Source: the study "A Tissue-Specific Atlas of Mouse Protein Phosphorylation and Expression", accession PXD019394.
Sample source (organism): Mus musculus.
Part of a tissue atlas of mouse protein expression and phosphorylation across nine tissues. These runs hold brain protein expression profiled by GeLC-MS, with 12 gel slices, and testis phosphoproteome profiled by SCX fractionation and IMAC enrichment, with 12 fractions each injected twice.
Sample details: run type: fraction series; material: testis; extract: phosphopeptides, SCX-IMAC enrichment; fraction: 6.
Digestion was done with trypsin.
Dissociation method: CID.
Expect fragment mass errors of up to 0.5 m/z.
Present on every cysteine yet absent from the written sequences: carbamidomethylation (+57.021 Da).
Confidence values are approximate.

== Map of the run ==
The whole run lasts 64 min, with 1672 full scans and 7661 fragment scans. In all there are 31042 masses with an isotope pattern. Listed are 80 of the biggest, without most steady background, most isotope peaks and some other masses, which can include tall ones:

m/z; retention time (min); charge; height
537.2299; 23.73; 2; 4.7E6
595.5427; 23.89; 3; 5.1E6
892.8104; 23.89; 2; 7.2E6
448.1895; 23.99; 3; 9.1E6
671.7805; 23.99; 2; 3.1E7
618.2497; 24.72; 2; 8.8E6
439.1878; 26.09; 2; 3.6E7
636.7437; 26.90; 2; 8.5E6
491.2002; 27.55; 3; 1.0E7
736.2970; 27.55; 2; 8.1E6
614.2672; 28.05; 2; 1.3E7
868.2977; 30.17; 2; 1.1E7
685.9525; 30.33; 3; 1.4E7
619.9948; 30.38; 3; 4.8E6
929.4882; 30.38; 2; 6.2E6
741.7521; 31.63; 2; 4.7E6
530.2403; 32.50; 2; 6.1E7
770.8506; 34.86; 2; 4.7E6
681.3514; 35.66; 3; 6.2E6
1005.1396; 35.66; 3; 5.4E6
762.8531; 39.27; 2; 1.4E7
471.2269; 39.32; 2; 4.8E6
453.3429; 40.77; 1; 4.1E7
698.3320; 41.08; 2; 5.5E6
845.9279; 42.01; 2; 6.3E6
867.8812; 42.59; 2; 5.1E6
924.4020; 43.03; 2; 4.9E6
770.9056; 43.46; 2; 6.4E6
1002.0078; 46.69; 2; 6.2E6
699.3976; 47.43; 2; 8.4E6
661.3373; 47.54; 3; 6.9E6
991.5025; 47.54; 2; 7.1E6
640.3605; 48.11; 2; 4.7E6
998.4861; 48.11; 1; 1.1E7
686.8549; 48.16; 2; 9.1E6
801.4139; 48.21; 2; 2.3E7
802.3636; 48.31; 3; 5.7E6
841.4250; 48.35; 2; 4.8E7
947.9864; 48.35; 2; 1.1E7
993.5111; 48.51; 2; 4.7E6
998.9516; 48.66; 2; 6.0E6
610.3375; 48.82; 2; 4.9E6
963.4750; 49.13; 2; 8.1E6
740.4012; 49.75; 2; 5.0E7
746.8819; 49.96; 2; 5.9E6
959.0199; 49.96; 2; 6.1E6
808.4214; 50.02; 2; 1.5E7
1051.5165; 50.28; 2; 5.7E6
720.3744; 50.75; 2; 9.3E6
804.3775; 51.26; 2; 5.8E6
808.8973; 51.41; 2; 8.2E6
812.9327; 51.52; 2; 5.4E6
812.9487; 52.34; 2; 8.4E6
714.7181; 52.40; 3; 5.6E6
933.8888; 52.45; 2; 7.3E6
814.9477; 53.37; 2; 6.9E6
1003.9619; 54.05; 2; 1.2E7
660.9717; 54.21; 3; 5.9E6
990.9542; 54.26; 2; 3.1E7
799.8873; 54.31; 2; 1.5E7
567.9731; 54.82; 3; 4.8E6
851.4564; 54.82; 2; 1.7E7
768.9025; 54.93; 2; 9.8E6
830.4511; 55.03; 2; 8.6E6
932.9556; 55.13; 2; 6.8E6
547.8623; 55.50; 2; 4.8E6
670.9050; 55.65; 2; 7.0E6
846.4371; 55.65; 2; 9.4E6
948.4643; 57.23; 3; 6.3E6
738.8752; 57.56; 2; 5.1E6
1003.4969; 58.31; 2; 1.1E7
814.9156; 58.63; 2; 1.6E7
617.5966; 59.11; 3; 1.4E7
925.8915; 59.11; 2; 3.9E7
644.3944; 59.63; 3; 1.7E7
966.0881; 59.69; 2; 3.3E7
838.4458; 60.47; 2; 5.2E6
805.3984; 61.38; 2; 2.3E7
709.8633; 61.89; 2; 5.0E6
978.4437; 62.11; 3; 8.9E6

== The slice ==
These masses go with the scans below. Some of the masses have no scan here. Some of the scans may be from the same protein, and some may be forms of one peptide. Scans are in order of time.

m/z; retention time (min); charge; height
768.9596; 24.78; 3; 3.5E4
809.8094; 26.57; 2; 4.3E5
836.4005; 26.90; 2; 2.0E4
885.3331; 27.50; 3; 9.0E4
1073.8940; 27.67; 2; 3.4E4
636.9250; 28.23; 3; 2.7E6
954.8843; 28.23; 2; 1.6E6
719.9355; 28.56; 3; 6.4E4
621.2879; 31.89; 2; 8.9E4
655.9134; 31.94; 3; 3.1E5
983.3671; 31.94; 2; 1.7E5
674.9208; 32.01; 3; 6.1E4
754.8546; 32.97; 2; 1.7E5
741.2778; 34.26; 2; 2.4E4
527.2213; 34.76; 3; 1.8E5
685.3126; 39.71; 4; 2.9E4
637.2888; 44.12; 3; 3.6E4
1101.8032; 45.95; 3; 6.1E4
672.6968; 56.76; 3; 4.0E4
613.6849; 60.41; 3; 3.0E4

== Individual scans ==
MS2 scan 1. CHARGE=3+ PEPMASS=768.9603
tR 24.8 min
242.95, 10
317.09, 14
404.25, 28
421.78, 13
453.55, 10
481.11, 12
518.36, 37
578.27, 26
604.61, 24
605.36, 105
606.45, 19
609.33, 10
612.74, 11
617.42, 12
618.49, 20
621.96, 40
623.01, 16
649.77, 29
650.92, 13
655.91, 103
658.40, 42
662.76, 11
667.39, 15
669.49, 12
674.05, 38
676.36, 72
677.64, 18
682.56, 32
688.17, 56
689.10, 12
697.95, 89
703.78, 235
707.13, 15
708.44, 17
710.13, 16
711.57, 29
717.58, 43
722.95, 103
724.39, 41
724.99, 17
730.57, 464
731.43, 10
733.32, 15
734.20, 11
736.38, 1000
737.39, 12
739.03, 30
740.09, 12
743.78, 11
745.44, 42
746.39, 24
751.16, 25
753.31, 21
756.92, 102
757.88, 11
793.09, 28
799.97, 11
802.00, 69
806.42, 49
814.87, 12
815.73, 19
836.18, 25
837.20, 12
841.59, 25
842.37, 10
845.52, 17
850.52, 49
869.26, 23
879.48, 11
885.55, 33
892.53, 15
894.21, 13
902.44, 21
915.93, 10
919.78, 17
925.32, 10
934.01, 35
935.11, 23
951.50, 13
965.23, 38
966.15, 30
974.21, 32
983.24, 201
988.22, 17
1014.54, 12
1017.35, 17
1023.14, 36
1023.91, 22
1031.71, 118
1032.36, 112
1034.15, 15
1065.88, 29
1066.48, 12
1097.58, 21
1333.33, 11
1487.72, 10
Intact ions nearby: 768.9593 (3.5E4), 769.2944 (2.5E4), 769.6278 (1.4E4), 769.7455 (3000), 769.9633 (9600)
Fragment annotation: 404.25 is y(4) | 518.36 is y(5) | 605.36 is y(6) | 676.36 is y(7) | 1031.71 is y(18)++ | 1065.88 is b(19)++ | 745.44 is y(8)-H2O | 621.96 is y(12)-H3PO4++ | 751.16 is y(14)-H3PO4++ | 722.95 is b(12)-H3PO4++ | 806.42 is b(13)-H2O++ | 802.00 is b(14)-H3PO4++ | 902.44 is b(16)-H3PO4++ | 655.91 is y(18)-H3PO4+++ or y(17)+++ | 983.24 is y(17)++ or y(18)-H3PO4++ | 736.38 is parent-H3PO4+++ | 606.45 is y(6) isotope
Candidates:
* LEPTHEEES[Phospho]NS[Phospho]ESASNSAAR [50%]
* LEPTHEEES[Phospho]NSES[Phospho]ASNSAAR [40%]
* LEPTHEEESNS[Phospho]ES[Phospho]ASNSAAR [10%]
Too few site-determining ions to place the modification firmly.
Source protein: Transcription termination factor 1 (Ttf1, Q62187)

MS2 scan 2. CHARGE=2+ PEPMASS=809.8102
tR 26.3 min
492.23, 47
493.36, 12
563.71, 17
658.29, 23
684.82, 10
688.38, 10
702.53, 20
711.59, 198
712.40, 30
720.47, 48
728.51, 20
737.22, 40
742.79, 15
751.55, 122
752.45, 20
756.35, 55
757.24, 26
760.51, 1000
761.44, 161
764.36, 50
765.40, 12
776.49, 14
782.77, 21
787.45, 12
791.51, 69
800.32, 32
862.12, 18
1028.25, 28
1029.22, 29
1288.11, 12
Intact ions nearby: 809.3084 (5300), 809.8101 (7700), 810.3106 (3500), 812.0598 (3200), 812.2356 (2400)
Fragment annotation: 492.23 is y(4) | 756.35 is y(6) | 737.22 is y(12)++ | 658.29 is y(6)-H3PO4 | 764.36 is b(8)-H3PO4 | 1028.25 is b(10)-H3PO4 | 760.51 is parent-H3PO4++ | 800.32 is parent-H2O++ | 493.36 is y(4) isotope | 757.24 is y(6) isotope | 765.40 is b(8)-H3PO4 isotope
Candidates:
* SGSYSGRS[Phospho]PS[Phospho]PYGR as its M+1 isotope [40%]
* SGS[Phospho]YSGRSPS[Phospho]PYGR as its M+1 isotope [30%]
* SGSYS[Phospho]GRSPS[Phospho]PYGR as its M+1 isotope [15%]
* anything else [15%]
Too few site-determining ions to place the modification firmly.
Source protein: Cyclin-dependent kinase 12 (Cdk12, Q14AX6)

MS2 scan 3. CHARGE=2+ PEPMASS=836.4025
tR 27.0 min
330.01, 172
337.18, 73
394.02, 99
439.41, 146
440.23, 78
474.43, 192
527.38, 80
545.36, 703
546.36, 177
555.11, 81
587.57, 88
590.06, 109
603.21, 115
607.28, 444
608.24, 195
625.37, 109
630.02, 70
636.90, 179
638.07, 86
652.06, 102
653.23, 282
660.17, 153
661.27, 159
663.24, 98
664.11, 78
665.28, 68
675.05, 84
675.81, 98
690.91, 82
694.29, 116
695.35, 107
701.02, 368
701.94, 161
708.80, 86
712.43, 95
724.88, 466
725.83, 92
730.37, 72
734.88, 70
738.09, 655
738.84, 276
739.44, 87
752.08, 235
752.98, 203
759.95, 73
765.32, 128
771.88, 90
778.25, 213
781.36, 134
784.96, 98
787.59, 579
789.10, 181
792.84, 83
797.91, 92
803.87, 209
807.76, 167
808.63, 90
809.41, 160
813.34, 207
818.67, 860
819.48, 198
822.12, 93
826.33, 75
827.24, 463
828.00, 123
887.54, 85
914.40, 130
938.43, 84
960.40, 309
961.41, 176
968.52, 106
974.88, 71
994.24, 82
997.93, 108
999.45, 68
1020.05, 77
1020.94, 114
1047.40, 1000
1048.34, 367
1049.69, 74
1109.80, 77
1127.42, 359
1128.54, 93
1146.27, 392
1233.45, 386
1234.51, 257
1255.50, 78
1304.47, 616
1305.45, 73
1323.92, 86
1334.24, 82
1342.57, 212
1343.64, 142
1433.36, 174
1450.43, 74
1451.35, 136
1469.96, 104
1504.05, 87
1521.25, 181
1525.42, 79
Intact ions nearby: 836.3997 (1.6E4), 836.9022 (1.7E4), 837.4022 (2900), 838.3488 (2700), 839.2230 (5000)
Fragment annotation: 474.43 is y(6) | 545.36 is y(7) | 660.17 is y(8) | 960.40 is y(11) | 1047.40 is y(12) | 1146.27 is y(13) | 1233.45 is y(14) | 1304.47 is y(15) | 439.41 is b(5) | 625.37 is b(7) | 712.43 is b(8) | 826.33 is b(9) | 1127.42 is b(12) | 1255.50 is b(14) | 1525.42 is b(18) | 527.38 is y(7)-H2O | 607.28 is b(7)-H2O | 694.29 is b(8)-H2O | 1450.43 is b(17)-H2O | 827.24 is parent-H2O++ | 546.36 is y(7) isotope | 961.41 is y(11) isotope | 1048.34 is y(12) isotope | 1128.54 is b(12) isotope | 1234.51 is y(14) isotope | 1305.45 is y(15) isotope
Candidates:
* PAAQASVSNGEDAGGGVGK [99%]
Source protein: Ubiquitin domain-containing protein UBFD1 (Ubfd1, Q78JW9)

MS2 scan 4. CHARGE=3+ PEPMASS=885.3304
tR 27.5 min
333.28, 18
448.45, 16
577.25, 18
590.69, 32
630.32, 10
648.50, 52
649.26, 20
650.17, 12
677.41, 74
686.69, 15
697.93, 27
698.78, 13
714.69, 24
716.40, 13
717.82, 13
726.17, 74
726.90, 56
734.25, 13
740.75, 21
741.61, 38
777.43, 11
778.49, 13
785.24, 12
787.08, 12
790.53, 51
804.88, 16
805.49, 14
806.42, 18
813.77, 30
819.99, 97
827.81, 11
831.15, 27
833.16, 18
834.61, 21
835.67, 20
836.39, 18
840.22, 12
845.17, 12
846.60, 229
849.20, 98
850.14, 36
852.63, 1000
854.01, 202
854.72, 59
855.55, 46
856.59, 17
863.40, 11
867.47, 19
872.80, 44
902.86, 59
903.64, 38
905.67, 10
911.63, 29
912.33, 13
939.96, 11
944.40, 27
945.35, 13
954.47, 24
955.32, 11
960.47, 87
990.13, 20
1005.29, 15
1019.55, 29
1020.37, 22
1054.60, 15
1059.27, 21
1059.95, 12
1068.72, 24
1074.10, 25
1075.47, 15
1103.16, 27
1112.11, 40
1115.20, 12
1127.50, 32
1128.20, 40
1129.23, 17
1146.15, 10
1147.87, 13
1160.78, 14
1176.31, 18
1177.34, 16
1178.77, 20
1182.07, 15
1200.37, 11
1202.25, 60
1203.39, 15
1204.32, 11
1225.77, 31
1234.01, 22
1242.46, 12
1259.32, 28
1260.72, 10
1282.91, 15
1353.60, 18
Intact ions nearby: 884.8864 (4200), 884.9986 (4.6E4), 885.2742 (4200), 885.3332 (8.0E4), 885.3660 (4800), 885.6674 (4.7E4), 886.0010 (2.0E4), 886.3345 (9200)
Fragment annotation: 944.40 is y(8) | 1059.27 is y(9) | 697.93 is y(12)++ | 726.17 is y(13)++ | 902.86 is y(16)++ | 960.47 is y(17)++ | 1234.01 is y(22)++ | 849.20 is b(8) | 1202.25 is b(11) | 1259.32 is b(12) | 1128.20 is y(10)-H3PO4 | 677.41 is y(13)-H3PO4++ | 1019.55 is y(19)-H3PO4++ | 1127.50 is y(21)-H3PO4++ | 831.15 is b(8)-H2O | 954.47 is b(18)-H3PO4++ | 990.13 is b(19)-H3PO4++ | 1112.11 is b(21)-H3PO4++ | 854.01 is y(16)-H3PO4++ or y(15)++ | 852.63 is parent-H3PO4+++ | 850.14 is b(8) isotope | 945.35 is y(8) isotope | 1129.23 is y(10)-H3PO4 isotope | 1203.39 is b(11) isotope
Candidates:
* VSDSESEDPQKGPAS[Phospho]DS[Phospho]EAEDASR as its M+1 isotope [99%]
Source protein: Protein IWS1 homolog (Iws1, Q8C1D8)

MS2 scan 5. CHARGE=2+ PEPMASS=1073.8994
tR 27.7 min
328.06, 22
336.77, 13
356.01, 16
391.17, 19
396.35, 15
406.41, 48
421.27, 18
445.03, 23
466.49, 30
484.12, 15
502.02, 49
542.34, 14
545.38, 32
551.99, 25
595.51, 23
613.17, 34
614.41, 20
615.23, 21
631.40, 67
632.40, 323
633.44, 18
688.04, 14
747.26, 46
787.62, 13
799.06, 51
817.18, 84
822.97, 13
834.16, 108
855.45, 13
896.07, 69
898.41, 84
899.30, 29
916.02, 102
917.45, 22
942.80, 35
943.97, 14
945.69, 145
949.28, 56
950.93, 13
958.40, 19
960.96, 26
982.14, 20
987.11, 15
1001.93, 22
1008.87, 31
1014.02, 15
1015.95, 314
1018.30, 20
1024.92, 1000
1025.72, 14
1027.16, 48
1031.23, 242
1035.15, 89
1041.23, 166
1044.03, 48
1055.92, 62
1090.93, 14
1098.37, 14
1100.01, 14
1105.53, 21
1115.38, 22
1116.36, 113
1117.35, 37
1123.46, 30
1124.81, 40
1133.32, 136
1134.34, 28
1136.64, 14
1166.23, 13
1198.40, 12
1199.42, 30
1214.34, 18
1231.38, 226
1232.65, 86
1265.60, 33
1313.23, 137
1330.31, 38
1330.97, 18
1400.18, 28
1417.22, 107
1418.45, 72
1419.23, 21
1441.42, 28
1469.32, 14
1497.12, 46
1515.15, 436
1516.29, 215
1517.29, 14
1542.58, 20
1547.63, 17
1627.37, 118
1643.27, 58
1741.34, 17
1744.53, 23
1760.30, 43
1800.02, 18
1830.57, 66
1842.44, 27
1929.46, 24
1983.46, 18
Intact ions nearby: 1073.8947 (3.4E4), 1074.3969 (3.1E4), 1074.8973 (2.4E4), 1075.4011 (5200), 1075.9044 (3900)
Fragment annotation: 632.40 is y(6) | 747.26 is y(7) | 834.16 is y(8) | 949.28 is y(9) | 1116.36 is y(10) | 1231.38 is y(11) | 1330.31 is y(12) | 1760.30 is y(16) | 945.69 is y(17)++ | 502.02 is b(5) | 817.18 is b(8) | 916.02 is b(9) | 1031.23 is b(10) | 1313.23 is b(12) | 1400.18 is b(13) | 1515.15 is b(14) | 1842.44 is b(17) | 1929.46 is b(18) | 615.23 is y(6)-NH3 | 1018.30 is y(10)-H3PO4 | 1133.32 is y(11)-H3PO4 | 1441.42 is y(13)-H2O | 1547.63 is y(15)-H3PO4 | 1627.37 is y(15)-H2O | 960.96 is y(18)-H3PO4++ | 613.17 is b(6)-H2O | 799.06 is b(8)-H2O | 898.41 is b(9)-H2O | 1417.22 is b(14)-H3PO4 | 1643.27 is b(16)-H3PO4 | 1744.53 is b(17)-H3PO4 | 1024.92 is parent-H3PO4++ | 633.44 is y(6) isotope | 899.30 is b(9)-H2O isotope | 1117.35 is y(10) isotope | 1134.34 is y(11)-H3PO4 isotope
Candidates:
* AGEEDEGEVDS[Phospho]DSDPETSAK [99%]
Source protein: Neuroblastoma amplified sequence (Nbas, E9Q411)

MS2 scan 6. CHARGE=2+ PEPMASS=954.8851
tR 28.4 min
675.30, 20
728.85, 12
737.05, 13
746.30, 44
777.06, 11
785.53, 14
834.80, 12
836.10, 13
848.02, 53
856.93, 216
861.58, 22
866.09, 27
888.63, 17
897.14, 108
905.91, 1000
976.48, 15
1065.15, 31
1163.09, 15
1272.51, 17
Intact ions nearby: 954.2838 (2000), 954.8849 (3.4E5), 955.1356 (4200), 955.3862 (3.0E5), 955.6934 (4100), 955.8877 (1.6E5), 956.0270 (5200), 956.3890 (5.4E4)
Fragment annotation: 675.30 is y(7) | 746.30 is y(8) | 861.58 is y(9) | 1065.15 is b(10)-H3PO4 | 905.91 is parent-H3PO4++
Candidates:
* AAVLS[Phospho]DS[Phospho]EDDAGNASAKK [90%]
Source protein: Protein IWS1 homolog (Iws1, Q8C1D8)

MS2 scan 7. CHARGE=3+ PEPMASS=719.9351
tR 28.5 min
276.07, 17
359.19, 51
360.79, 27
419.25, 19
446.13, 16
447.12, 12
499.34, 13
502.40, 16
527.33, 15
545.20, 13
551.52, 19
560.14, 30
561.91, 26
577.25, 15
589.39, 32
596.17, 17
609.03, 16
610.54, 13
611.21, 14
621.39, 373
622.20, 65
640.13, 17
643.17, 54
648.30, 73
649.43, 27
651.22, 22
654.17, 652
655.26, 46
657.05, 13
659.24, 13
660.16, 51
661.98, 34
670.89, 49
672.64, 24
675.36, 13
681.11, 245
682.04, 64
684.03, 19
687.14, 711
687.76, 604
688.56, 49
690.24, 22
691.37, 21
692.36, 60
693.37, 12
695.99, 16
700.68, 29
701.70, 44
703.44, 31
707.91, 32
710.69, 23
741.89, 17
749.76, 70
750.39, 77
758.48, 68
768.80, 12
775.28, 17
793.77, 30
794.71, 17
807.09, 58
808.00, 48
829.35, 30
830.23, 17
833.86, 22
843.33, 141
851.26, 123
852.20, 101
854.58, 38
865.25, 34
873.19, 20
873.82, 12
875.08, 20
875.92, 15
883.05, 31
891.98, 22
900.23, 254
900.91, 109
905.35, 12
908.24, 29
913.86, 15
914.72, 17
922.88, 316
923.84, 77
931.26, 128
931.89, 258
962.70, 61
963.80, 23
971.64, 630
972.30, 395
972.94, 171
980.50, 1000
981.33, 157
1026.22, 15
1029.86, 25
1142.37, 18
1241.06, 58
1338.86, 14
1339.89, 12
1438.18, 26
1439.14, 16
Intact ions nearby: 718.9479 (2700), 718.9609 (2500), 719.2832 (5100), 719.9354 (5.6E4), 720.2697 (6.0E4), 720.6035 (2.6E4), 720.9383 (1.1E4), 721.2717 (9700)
Fragment annotation: 621.39 is y(6) | 360.79 is y(7)++ | 692.36 is y(12)++ | 749.76 is y(13)++ | 900.23 is y(16)++ | 980.50 is y(17)++ | 654.17 is y(17)+++ | 1029.86 is y(18)++ | 359.19 is b(3) | 660.16 is b(6) | 703.44 is y(7)-NH3 | 758.48 is y(14)-H3PO4++ | 793.77 is y(15)-H3PO4++ | 851.26 is y(16)-H3PO4++ | 931.26 is y(17)-H3PO4++ | 681.11 is y(18)-H2O+++ | 687.76 is parent-H3PO4+++ | 622.20 is y(6) isotope
Candidates:
* VVCDADDS[Phospho]DS[Phospho]DVVSDKSGK [90%]
Source protein: Protein IWS1 homolog (Iws1, Q8C1D8)

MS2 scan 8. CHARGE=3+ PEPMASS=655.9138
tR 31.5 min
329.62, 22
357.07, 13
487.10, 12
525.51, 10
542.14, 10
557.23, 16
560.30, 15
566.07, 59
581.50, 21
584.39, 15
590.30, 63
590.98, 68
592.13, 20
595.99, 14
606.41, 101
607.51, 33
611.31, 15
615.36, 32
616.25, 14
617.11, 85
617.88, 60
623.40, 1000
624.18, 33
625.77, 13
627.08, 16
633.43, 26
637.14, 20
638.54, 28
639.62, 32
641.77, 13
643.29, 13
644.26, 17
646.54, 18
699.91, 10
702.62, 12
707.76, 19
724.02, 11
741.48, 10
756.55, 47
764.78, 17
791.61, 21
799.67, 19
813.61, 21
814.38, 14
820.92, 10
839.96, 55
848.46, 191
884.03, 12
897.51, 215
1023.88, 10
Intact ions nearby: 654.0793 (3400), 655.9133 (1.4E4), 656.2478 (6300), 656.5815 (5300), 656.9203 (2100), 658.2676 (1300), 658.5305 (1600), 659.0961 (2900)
Fragment annotation: 329.62 is y(5)++ | 615.36 is y(9)++ | 756.55 is y(11)++ | 897.51 is y(13)++ | 848.46 is y(13)-H3PO4++ | 566.07 is y(13)-H3PO4+++ | 623.40 is parent-H3PO4+++
Candidates:
* TAS[Phospho]DS[Phospho]DEQQWPEEKR [98%]
Source protein: Sister chromatid cohesion protein PDS5 homolog B (Pds5b, Q4VA53)

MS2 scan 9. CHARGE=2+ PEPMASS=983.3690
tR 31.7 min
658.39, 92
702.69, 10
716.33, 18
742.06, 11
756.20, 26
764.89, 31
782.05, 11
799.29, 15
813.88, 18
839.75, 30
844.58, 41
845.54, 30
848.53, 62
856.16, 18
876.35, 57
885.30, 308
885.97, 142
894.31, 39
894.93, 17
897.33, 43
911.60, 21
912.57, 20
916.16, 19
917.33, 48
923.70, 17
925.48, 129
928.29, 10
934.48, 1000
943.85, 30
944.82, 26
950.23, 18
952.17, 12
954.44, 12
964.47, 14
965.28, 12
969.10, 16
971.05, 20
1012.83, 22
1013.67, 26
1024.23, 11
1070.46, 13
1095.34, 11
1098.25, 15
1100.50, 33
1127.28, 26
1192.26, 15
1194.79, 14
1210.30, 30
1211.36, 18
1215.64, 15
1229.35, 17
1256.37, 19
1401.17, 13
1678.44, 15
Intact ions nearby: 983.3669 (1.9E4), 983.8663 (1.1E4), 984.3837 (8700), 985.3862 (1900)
Fragment annotation: 658.39 is y(5) | 844.58 is y(6) | 1100.50 is y(8) | 756.20 is y(11)++ | 897.33 is y(13)++ | 764.89 is y(12)-H3PO4++ | 848.53 is y(13)-H3PO4++ | 1210.30 is b(10)-H3PO4 | 934.48 is parent-H3PO4++ | 1211.36 is b(10)-H3PO4 isotope
Candidates:
* TAS[Phospho]DS[Phospho]DEQQWPEEKR [95%]
Source protein: Sister chromatid cohesion protein PDS5 homolog B (Pds5b, Q4VA53)

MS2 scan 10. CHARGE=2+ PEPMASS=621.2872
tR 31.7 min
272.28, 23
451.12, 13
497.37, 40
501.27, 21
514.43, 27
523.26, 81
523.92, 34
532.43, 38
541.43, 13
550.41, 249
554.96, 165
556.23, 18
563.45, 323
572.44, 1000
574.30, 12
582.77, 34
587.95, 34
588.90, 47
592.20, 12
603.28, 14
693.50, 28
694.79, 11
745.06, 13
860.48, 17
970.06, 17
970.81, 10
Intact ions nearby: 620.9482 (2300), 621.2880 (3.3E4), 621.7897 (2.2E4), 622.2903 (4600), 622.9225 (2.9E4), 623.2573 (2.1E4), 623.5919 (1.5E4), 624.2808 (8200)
Fragment annotation: 272.28 is y(2) | 497.37 is y(4) | 693.50 is y(6) | 451.12 is b(4)-H3PO4 | 572.44 is parent-H3PO4++
Candidates:
* T[Phospho]SLS[Phospho]PVPKPR [50%]
* TS[Phospho]LS[Phospho]PVPKPR [40%]
Too few site-determining ions to place the modification firmly.
Source protein: Glutamate receptor-interacting protein 1 (Grip1, Q925T6)

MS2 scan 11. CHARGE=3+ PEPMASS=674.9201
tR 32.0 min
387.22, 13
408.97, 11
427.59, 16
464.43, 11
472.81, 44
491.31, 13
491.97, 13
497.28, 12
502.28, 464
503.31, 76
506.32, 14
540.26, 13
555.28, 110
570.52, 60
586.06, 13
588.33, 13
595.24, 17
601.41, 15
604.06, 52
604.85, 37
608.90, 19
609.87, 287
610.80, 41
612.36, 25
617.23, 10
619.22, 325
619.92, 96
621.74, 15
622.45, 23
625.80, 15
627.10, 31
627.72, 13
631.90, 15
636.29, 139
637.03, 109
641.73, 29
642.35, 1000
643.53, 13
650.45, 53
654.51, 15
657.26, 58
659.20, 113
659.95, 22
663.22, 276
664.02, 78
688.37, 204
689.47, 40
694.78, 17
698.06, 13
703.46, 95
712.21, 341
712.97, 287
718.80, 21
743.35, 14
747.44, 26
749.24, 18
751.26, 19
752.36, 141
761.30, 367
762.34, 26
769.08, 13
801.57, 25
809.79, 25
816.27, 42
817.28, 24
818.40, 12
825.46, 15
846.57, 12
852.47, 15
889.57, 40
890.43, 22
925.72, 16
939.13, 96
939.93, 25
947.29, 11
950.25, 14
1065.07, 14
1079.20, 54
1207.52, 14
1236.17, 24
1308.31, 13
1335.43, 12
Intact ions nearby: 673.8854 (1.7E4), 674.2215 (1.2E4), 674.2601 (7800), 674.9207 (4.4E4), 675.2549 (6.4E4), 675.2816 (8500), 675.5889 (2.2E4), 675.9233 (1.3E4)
Fragment annotation: 502.28 is y(4) | 688.37 is y(5) | 816.27 is y(6) | 472.81 is y(7)++ | 1079.20 is b(9) | 761.30 is b(12)++ | 809.79 is b(13)++ | 939.13 is b(15)++ | 555.28 is b(10)-H3PO4++ | 619.22 is b(11)-H3PO4++ | 659.20 is b(11)-H2O++ | 712.21 is b(12)-H3PO4++ | 752.36 is b(12)-H2O++ | 642.35 is parent-H3PO4+++ | 503.31 is y(4) isotope | 689.47 is y(5) isotope
Candidates:
* GRTAS[Phospho]DS[Phospho]DEQQWPEEK [40%]
* GRT[Phospho]AS[Phospho]DSDEQQWPEEK [35%]
* GRT[Phospho]ASDS[Phospho]DEQQWPEEK [25%]
Too few site-determining ions to place the modification firmly.
Source protein: Sister chromatid cohesion protein PDS5 homolog B (Pds5b, Q4VA53)

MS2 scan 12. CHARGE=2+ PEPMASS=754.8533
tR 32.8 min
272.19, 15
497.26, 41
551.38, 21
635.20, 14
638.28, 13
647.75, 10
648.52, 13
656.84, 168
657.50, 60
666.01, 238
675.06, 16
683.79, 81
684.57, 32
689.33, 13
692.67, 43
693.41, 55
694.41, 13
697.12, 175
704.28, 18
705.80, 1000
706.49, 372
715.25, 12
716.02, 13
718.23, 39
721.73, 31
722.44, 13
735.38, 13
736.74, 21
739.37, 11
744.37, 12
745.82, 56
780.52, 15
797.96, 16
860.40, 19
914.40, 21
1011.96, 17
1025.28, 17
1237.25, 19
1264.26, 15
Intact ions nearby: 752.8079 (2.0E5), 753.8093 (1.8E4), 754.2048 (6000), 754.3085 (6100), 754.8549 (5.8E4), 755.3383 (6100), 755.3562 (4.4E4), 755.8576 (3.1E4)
Fragment annotation: 497.26 is y(4) | 693.41 is y(6) | 551.38 is b(5)-H3PO4 | 718.23 is b(6)-H3PO4 | 914.40 is b(8)-H3PO4 | 705.80 is parent-H3PO4++ | 745.82 is parent-H2O++ | 694.41 is y(6) isotope
Candidates:
* [Gln->pyro-Glu]-QRTS[Phospho]LS[Phospho]PVPKPR [55%]
* [Gln->pyro-Glu]-QRT[Phospho]SLS[Phospho]PVPKPR [35%]
Too few site-determining ions to place the modification firmly.
Source protein: Glutamate receptor-interacting protein 1 (Grip1, Q925T6)

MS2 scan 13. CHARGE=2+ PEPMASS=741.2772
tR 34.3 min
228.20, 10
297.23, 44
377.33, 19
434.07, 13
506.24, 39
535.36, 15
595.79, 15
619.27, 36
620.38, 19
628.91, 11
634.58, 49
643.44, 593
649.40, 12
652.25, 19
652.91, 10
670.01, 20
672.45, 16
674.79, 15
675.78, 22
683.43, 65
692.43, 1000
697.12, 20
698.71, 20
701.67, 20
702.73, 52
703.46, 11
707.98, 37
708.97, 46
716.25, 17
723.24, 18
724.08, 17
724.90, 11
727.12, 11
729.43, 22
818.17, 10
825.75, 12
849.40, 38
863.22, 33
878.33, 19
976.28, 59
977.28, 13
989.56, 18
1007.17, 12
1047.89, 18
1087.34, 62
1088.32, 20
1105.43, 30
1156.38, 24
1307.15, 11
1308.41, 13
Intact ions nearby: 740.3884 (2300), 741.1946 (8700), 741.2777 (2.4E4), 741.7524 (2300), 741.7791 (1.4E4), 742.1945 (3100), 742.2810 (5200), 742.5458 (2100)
Fragment annotation: 506.24 is y(4) | 619.27 is y(5) | 849.40 is y(7) | 863.22 is b(7) | 976.28 is b(8) | 1105.43 is b(9) | 1156.38 is y(10)-H3PO4 | 297.23 is b(3)-H3PO4 | 878.33 is b(8)-H3PO4 | 692.43 is parent-H3PO4++ | 620.38 is y(5) isotope | 977.28 is b(8) isotope
Candidates:
* RAS[Phospho]S[Phospho]ADDIEAMR [99%]
Source protein: Voltage-gated inwardly rectifying potassium channel KCNH2 (Kcnh2, O35219)

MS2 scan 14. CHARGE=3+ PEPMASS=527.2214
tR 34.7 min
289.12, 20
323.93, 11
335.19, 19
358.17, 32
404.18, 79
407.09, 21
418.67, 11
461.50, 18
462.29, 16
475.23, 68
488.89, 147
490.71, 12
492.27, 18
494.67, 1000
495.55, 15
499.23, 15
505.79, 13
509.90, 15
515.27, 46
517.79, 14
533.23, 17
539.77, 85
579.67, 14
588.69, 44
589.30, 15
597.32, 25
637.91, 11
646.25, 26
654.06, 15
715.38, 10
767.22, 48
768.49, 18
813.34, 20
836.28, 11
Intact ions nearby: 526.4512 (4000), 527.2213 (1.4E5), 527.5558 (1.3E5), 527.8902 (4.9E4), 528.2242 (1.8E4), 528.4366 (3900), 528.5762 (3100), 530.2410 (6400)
Fragment annotation: 404.18 is y(3) | 813.34 is y(6) | 407.09 is y(6)++ | 767.22 is b(7) | 588.69 is b(10)++ | 358.17 is y(6)-H3PO4++ | 836.28 is b(8)-H3PO4 | 475.23 is b(9)-H3PO4++ | 539.77 is b(10)-H3PO4++ | 494.67 is parent-H3PO4+++
Candidates:
* RSS[Phospho]VSGIS[Phospho]LEDNR [45%]
* RS[Phospho]SVSGIS[Phospho]LEDNR [40%]
* RSSVS[Phospho]GIS[Phospho]LEDNR [10%]
Too few site-determining ions to place the modification firmly.
Source protein: PDZ and LIM domain protein 4 (Pdlim4, P70271)

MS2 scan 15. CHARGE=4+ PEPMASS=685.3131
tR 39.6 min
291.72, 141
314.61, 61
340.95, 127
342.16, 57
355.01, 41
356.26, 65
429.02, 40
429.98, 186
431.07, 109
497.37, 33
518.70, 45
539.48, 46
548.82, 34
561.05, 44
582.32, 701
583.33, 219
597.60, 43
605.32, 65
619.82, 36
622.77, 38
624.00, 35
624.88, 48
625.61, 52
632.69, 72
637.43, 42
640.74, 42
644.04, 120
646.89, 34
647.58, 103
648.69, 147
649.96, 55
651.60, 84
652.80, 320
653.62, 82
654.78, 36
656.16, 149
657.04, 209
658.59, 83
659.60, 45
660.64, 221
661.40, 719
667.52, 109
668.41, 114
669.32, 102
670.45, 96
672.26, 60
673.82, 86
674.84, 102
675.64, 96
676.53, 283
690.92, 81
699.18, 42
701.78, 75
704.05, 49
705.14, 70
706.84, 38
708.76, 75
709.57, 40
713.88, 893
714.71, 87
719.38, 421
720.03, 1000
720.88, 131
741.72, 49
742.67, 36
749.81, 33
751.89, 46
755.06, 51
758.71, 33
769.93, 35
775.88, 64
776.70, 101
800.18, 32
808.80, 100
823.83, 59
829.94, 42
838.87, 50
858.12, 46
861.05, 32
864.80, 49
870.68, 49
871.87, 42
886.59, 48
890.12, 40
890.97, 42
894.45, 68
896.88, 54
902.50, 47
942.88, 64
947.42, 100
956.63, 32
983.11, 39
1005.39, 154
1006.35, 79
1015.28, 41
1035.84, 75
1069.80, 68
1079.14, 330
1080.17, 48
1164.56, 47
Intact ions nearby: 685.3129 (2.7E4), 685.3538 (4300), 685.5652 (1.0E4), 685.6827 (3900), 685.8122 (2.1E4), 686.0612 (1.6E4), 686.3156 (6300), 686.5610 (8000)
Fragment annotation: 667.52 is y(6) | 947.42 is y(8) | 1079.14 is y(21)++ | 720.03 is y(21)+++ | 1005.39 is b(11) | 647.58 is y(14)-H3PO4++ | 625.61 is b(14)-H3PO4++ | 1006.35 is b(11) isotope
Candidates:
* GAPGLGQGAES[Phospho]SVRGGDTGGLS[Phospho]PRAAPR [15%]
* GAPGLGQGAESS[Phospho]VRGGDTGGLS[Phospho]PRAAPR [15%]
* GAPGLGQGAES[Phospho]S[Phospho]VRGGDTGGLSPRAAPR [5%]
* anything else [65%]
Too few site-determining ions to place the modification firmly.
Source protein: Polycystin family receptor for egg jelly (Pkdrej, Q9Z0T6), if the peptide is right

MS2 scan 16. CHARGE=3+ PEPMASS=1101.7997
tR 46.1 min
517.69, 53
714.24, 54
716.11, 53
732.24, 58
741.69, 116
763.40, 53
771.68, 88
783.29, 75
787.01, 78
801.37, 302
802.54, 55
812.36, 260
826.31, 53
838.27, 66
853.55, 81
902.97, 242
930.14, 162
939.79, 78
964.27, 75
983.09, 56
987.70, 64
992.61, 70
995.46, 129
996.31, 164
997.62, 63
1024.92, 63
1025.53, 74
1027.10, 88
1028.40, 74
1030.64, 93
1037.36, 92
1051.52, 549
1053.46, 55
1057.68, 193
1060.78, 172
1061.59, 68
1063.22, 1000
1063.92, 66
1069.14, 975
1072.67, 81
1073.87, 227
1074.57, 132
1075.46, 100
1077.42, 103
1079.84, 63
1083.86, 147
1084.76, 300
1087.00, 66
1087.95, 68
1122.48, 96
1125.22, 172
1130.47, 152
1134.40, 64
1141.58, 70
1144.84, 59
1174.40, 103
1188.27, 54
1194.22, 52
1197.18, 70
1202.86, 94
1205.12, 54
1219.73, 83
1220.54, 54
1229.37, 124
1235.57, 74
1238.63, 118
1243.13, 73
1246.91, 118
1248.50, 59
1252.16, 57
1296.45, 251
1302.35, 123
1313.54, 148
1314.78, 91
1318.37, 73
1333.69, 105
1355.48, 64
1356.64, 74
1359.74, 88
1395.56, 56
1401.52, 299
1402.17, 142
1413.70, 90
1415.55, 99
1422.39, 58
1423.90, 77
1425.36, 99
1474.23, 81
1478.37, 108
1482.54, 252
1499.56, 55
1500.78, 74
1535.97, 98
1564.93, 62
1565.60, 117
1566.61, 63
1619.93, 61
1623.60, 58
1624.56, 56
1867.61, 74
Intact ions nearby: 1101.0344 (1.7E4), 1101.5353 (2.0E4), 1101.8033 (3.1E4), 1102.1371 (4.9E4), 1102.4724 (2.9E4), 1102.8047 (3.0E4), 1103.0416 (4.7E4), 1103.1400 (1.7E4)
Fragment annotation: 801.37 is y(8) | 930.14 is y(9) | 1302.35 is y(12) | 1623.60 is y(15) | 812.36 is y(15)++ | 902.97 is y(16)++ | 996.31 is y(18)++ | 1073.87 is y(19)++ | 1130.47 is y(20)++ | 1174.40 is y(21)++ | 1238.63 is y(22)++ | 1474.23 is y(26)++ | 1313.54 is b(11) | 1499.56 is b(13) | 1478.37 is b(26)++ | 1535.97 is b(27)++ | 763.40 is y(15)-H3PO4++ | 1024.92 is y(19)-H3PO4++ | 1229.37 is y(22)-H2O++ | 1296.45 is b(11)-NH3 | 1482.54 is b(13)-NH3 | 1202.86 is b(21)-H3PO4++ | 1359.74 is y(24)++ or y(13) | 1069.14 is parent-H3PO4+++ | 802.54 is y(8) isotope | 1624.56 is y(15) isotope
Candidates:
* QDITQLEESIRADT[Phospho]PS[Phospho]GDEQEPNGALDSK [98%]
Source protein: SRSF protein kinase 1 (Srpk1, O70551)

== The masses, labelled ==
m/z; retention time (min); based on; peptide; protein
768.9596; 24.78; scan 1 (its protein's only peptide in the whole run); LEPTHEEES[Phospho]NS[Phospho]ESASNSAAR (site uncertain); Ttf1 (rests on one peptide)
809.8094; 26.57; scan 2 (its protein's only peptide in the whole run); SGSYSGRS[Phospho]PS[Phospho]PYGR as its M+1 isotope (site uncertain); Cdk12 (rests on one peptide)
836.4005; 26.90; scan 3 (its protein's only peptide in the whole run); PAAQASVSNGEDAGGGVGK; Ubfd1 (rests on one peptide)
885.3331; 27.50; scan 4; VSDSESEDPQKGPAS[Phospho]DS[Phospho]EAEDASR as its M+1 isotope; Iws1
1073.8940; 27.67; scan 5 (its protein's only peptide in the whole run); AGEEDEGEVDS[Phospho]DSDPETSAK; Nbas (rests on one peptide)
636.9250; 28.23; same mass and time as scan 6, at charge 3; AAVLS[Phospho]DS[Phospho]EDDAGNASAKK; Iws1
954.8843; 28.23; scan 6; AAVLS[Phospho]DS[Phospho]EDDAGNASAKK; Iws1
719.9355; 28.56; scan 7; VVCDADDS[Phospho]DS[Phospho]DVVSDKSGK; Iws1
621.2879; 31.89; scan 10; T[Phospho]SLS[Phospho]PVPKPR (site uncertain); Grip1
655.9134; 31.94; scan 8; TAS[Phospho]DS[Phospho]DEQQWPEEKR; Pds5b
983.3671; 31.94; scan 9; TAS[Phospho]DS[Phospho]DEQQWPEEKR; Pds5b
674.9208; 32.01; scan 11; GRTAS[Phospho]DS[Phospho]DEQQWPEEK (site uncertain); Pds5b
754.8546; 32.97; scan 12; [Gln->pyro-Glu]-QRTS[Phospho]LS[Phospho]PVPKPR (site uncertain); Grip1
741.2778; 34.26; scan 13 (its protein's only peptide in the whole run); RAS[Phospho]S[Phospho]ADDIEAMR; Kcnh2 (rests on one peptide)
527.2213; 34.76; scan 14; RSS[Phospho]VSGIS[Phospho]LEDNR (site uncertain); Pdlim4
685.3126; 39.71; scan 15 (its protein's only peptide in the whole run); GAPGLGQGAES[Phospho]SVRGGDTGGLS[Phospho]PRAAPR (only a guess); Pkdrej, if the peptide is right (rests on one peptide)
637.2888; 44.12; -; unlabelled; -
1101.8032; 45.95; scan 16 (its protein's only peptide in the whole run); QDITQLEESIRADT[Phospho]PS[Phospho]GDEQEPNGALDSK; Srpk1 (rests on one peptide)
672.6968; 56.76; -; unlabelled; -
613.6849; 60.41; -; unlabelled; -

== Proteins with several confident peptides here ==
- Scans 4, 6 and 7: 3 peptides of Protein IWS1 homolog (Iws1, Q8C1D8). These scans cover residues 247-270, 339-356 and 359-377 of its 766 residues.
- Scans 8, 9 and 11: 2 peptides of Sister chromatid cohesion protein PDS5 homolog B (Pds5b, Q4VA53). These scans cover residues 1251-1267 of its 1446 residues.
- Scans 10 and 12: 2 peptides of Glutamate receptor-interacting protein 1 (Grip1, Q925T6). These scans cover residues 841-852 of its 1127 residues.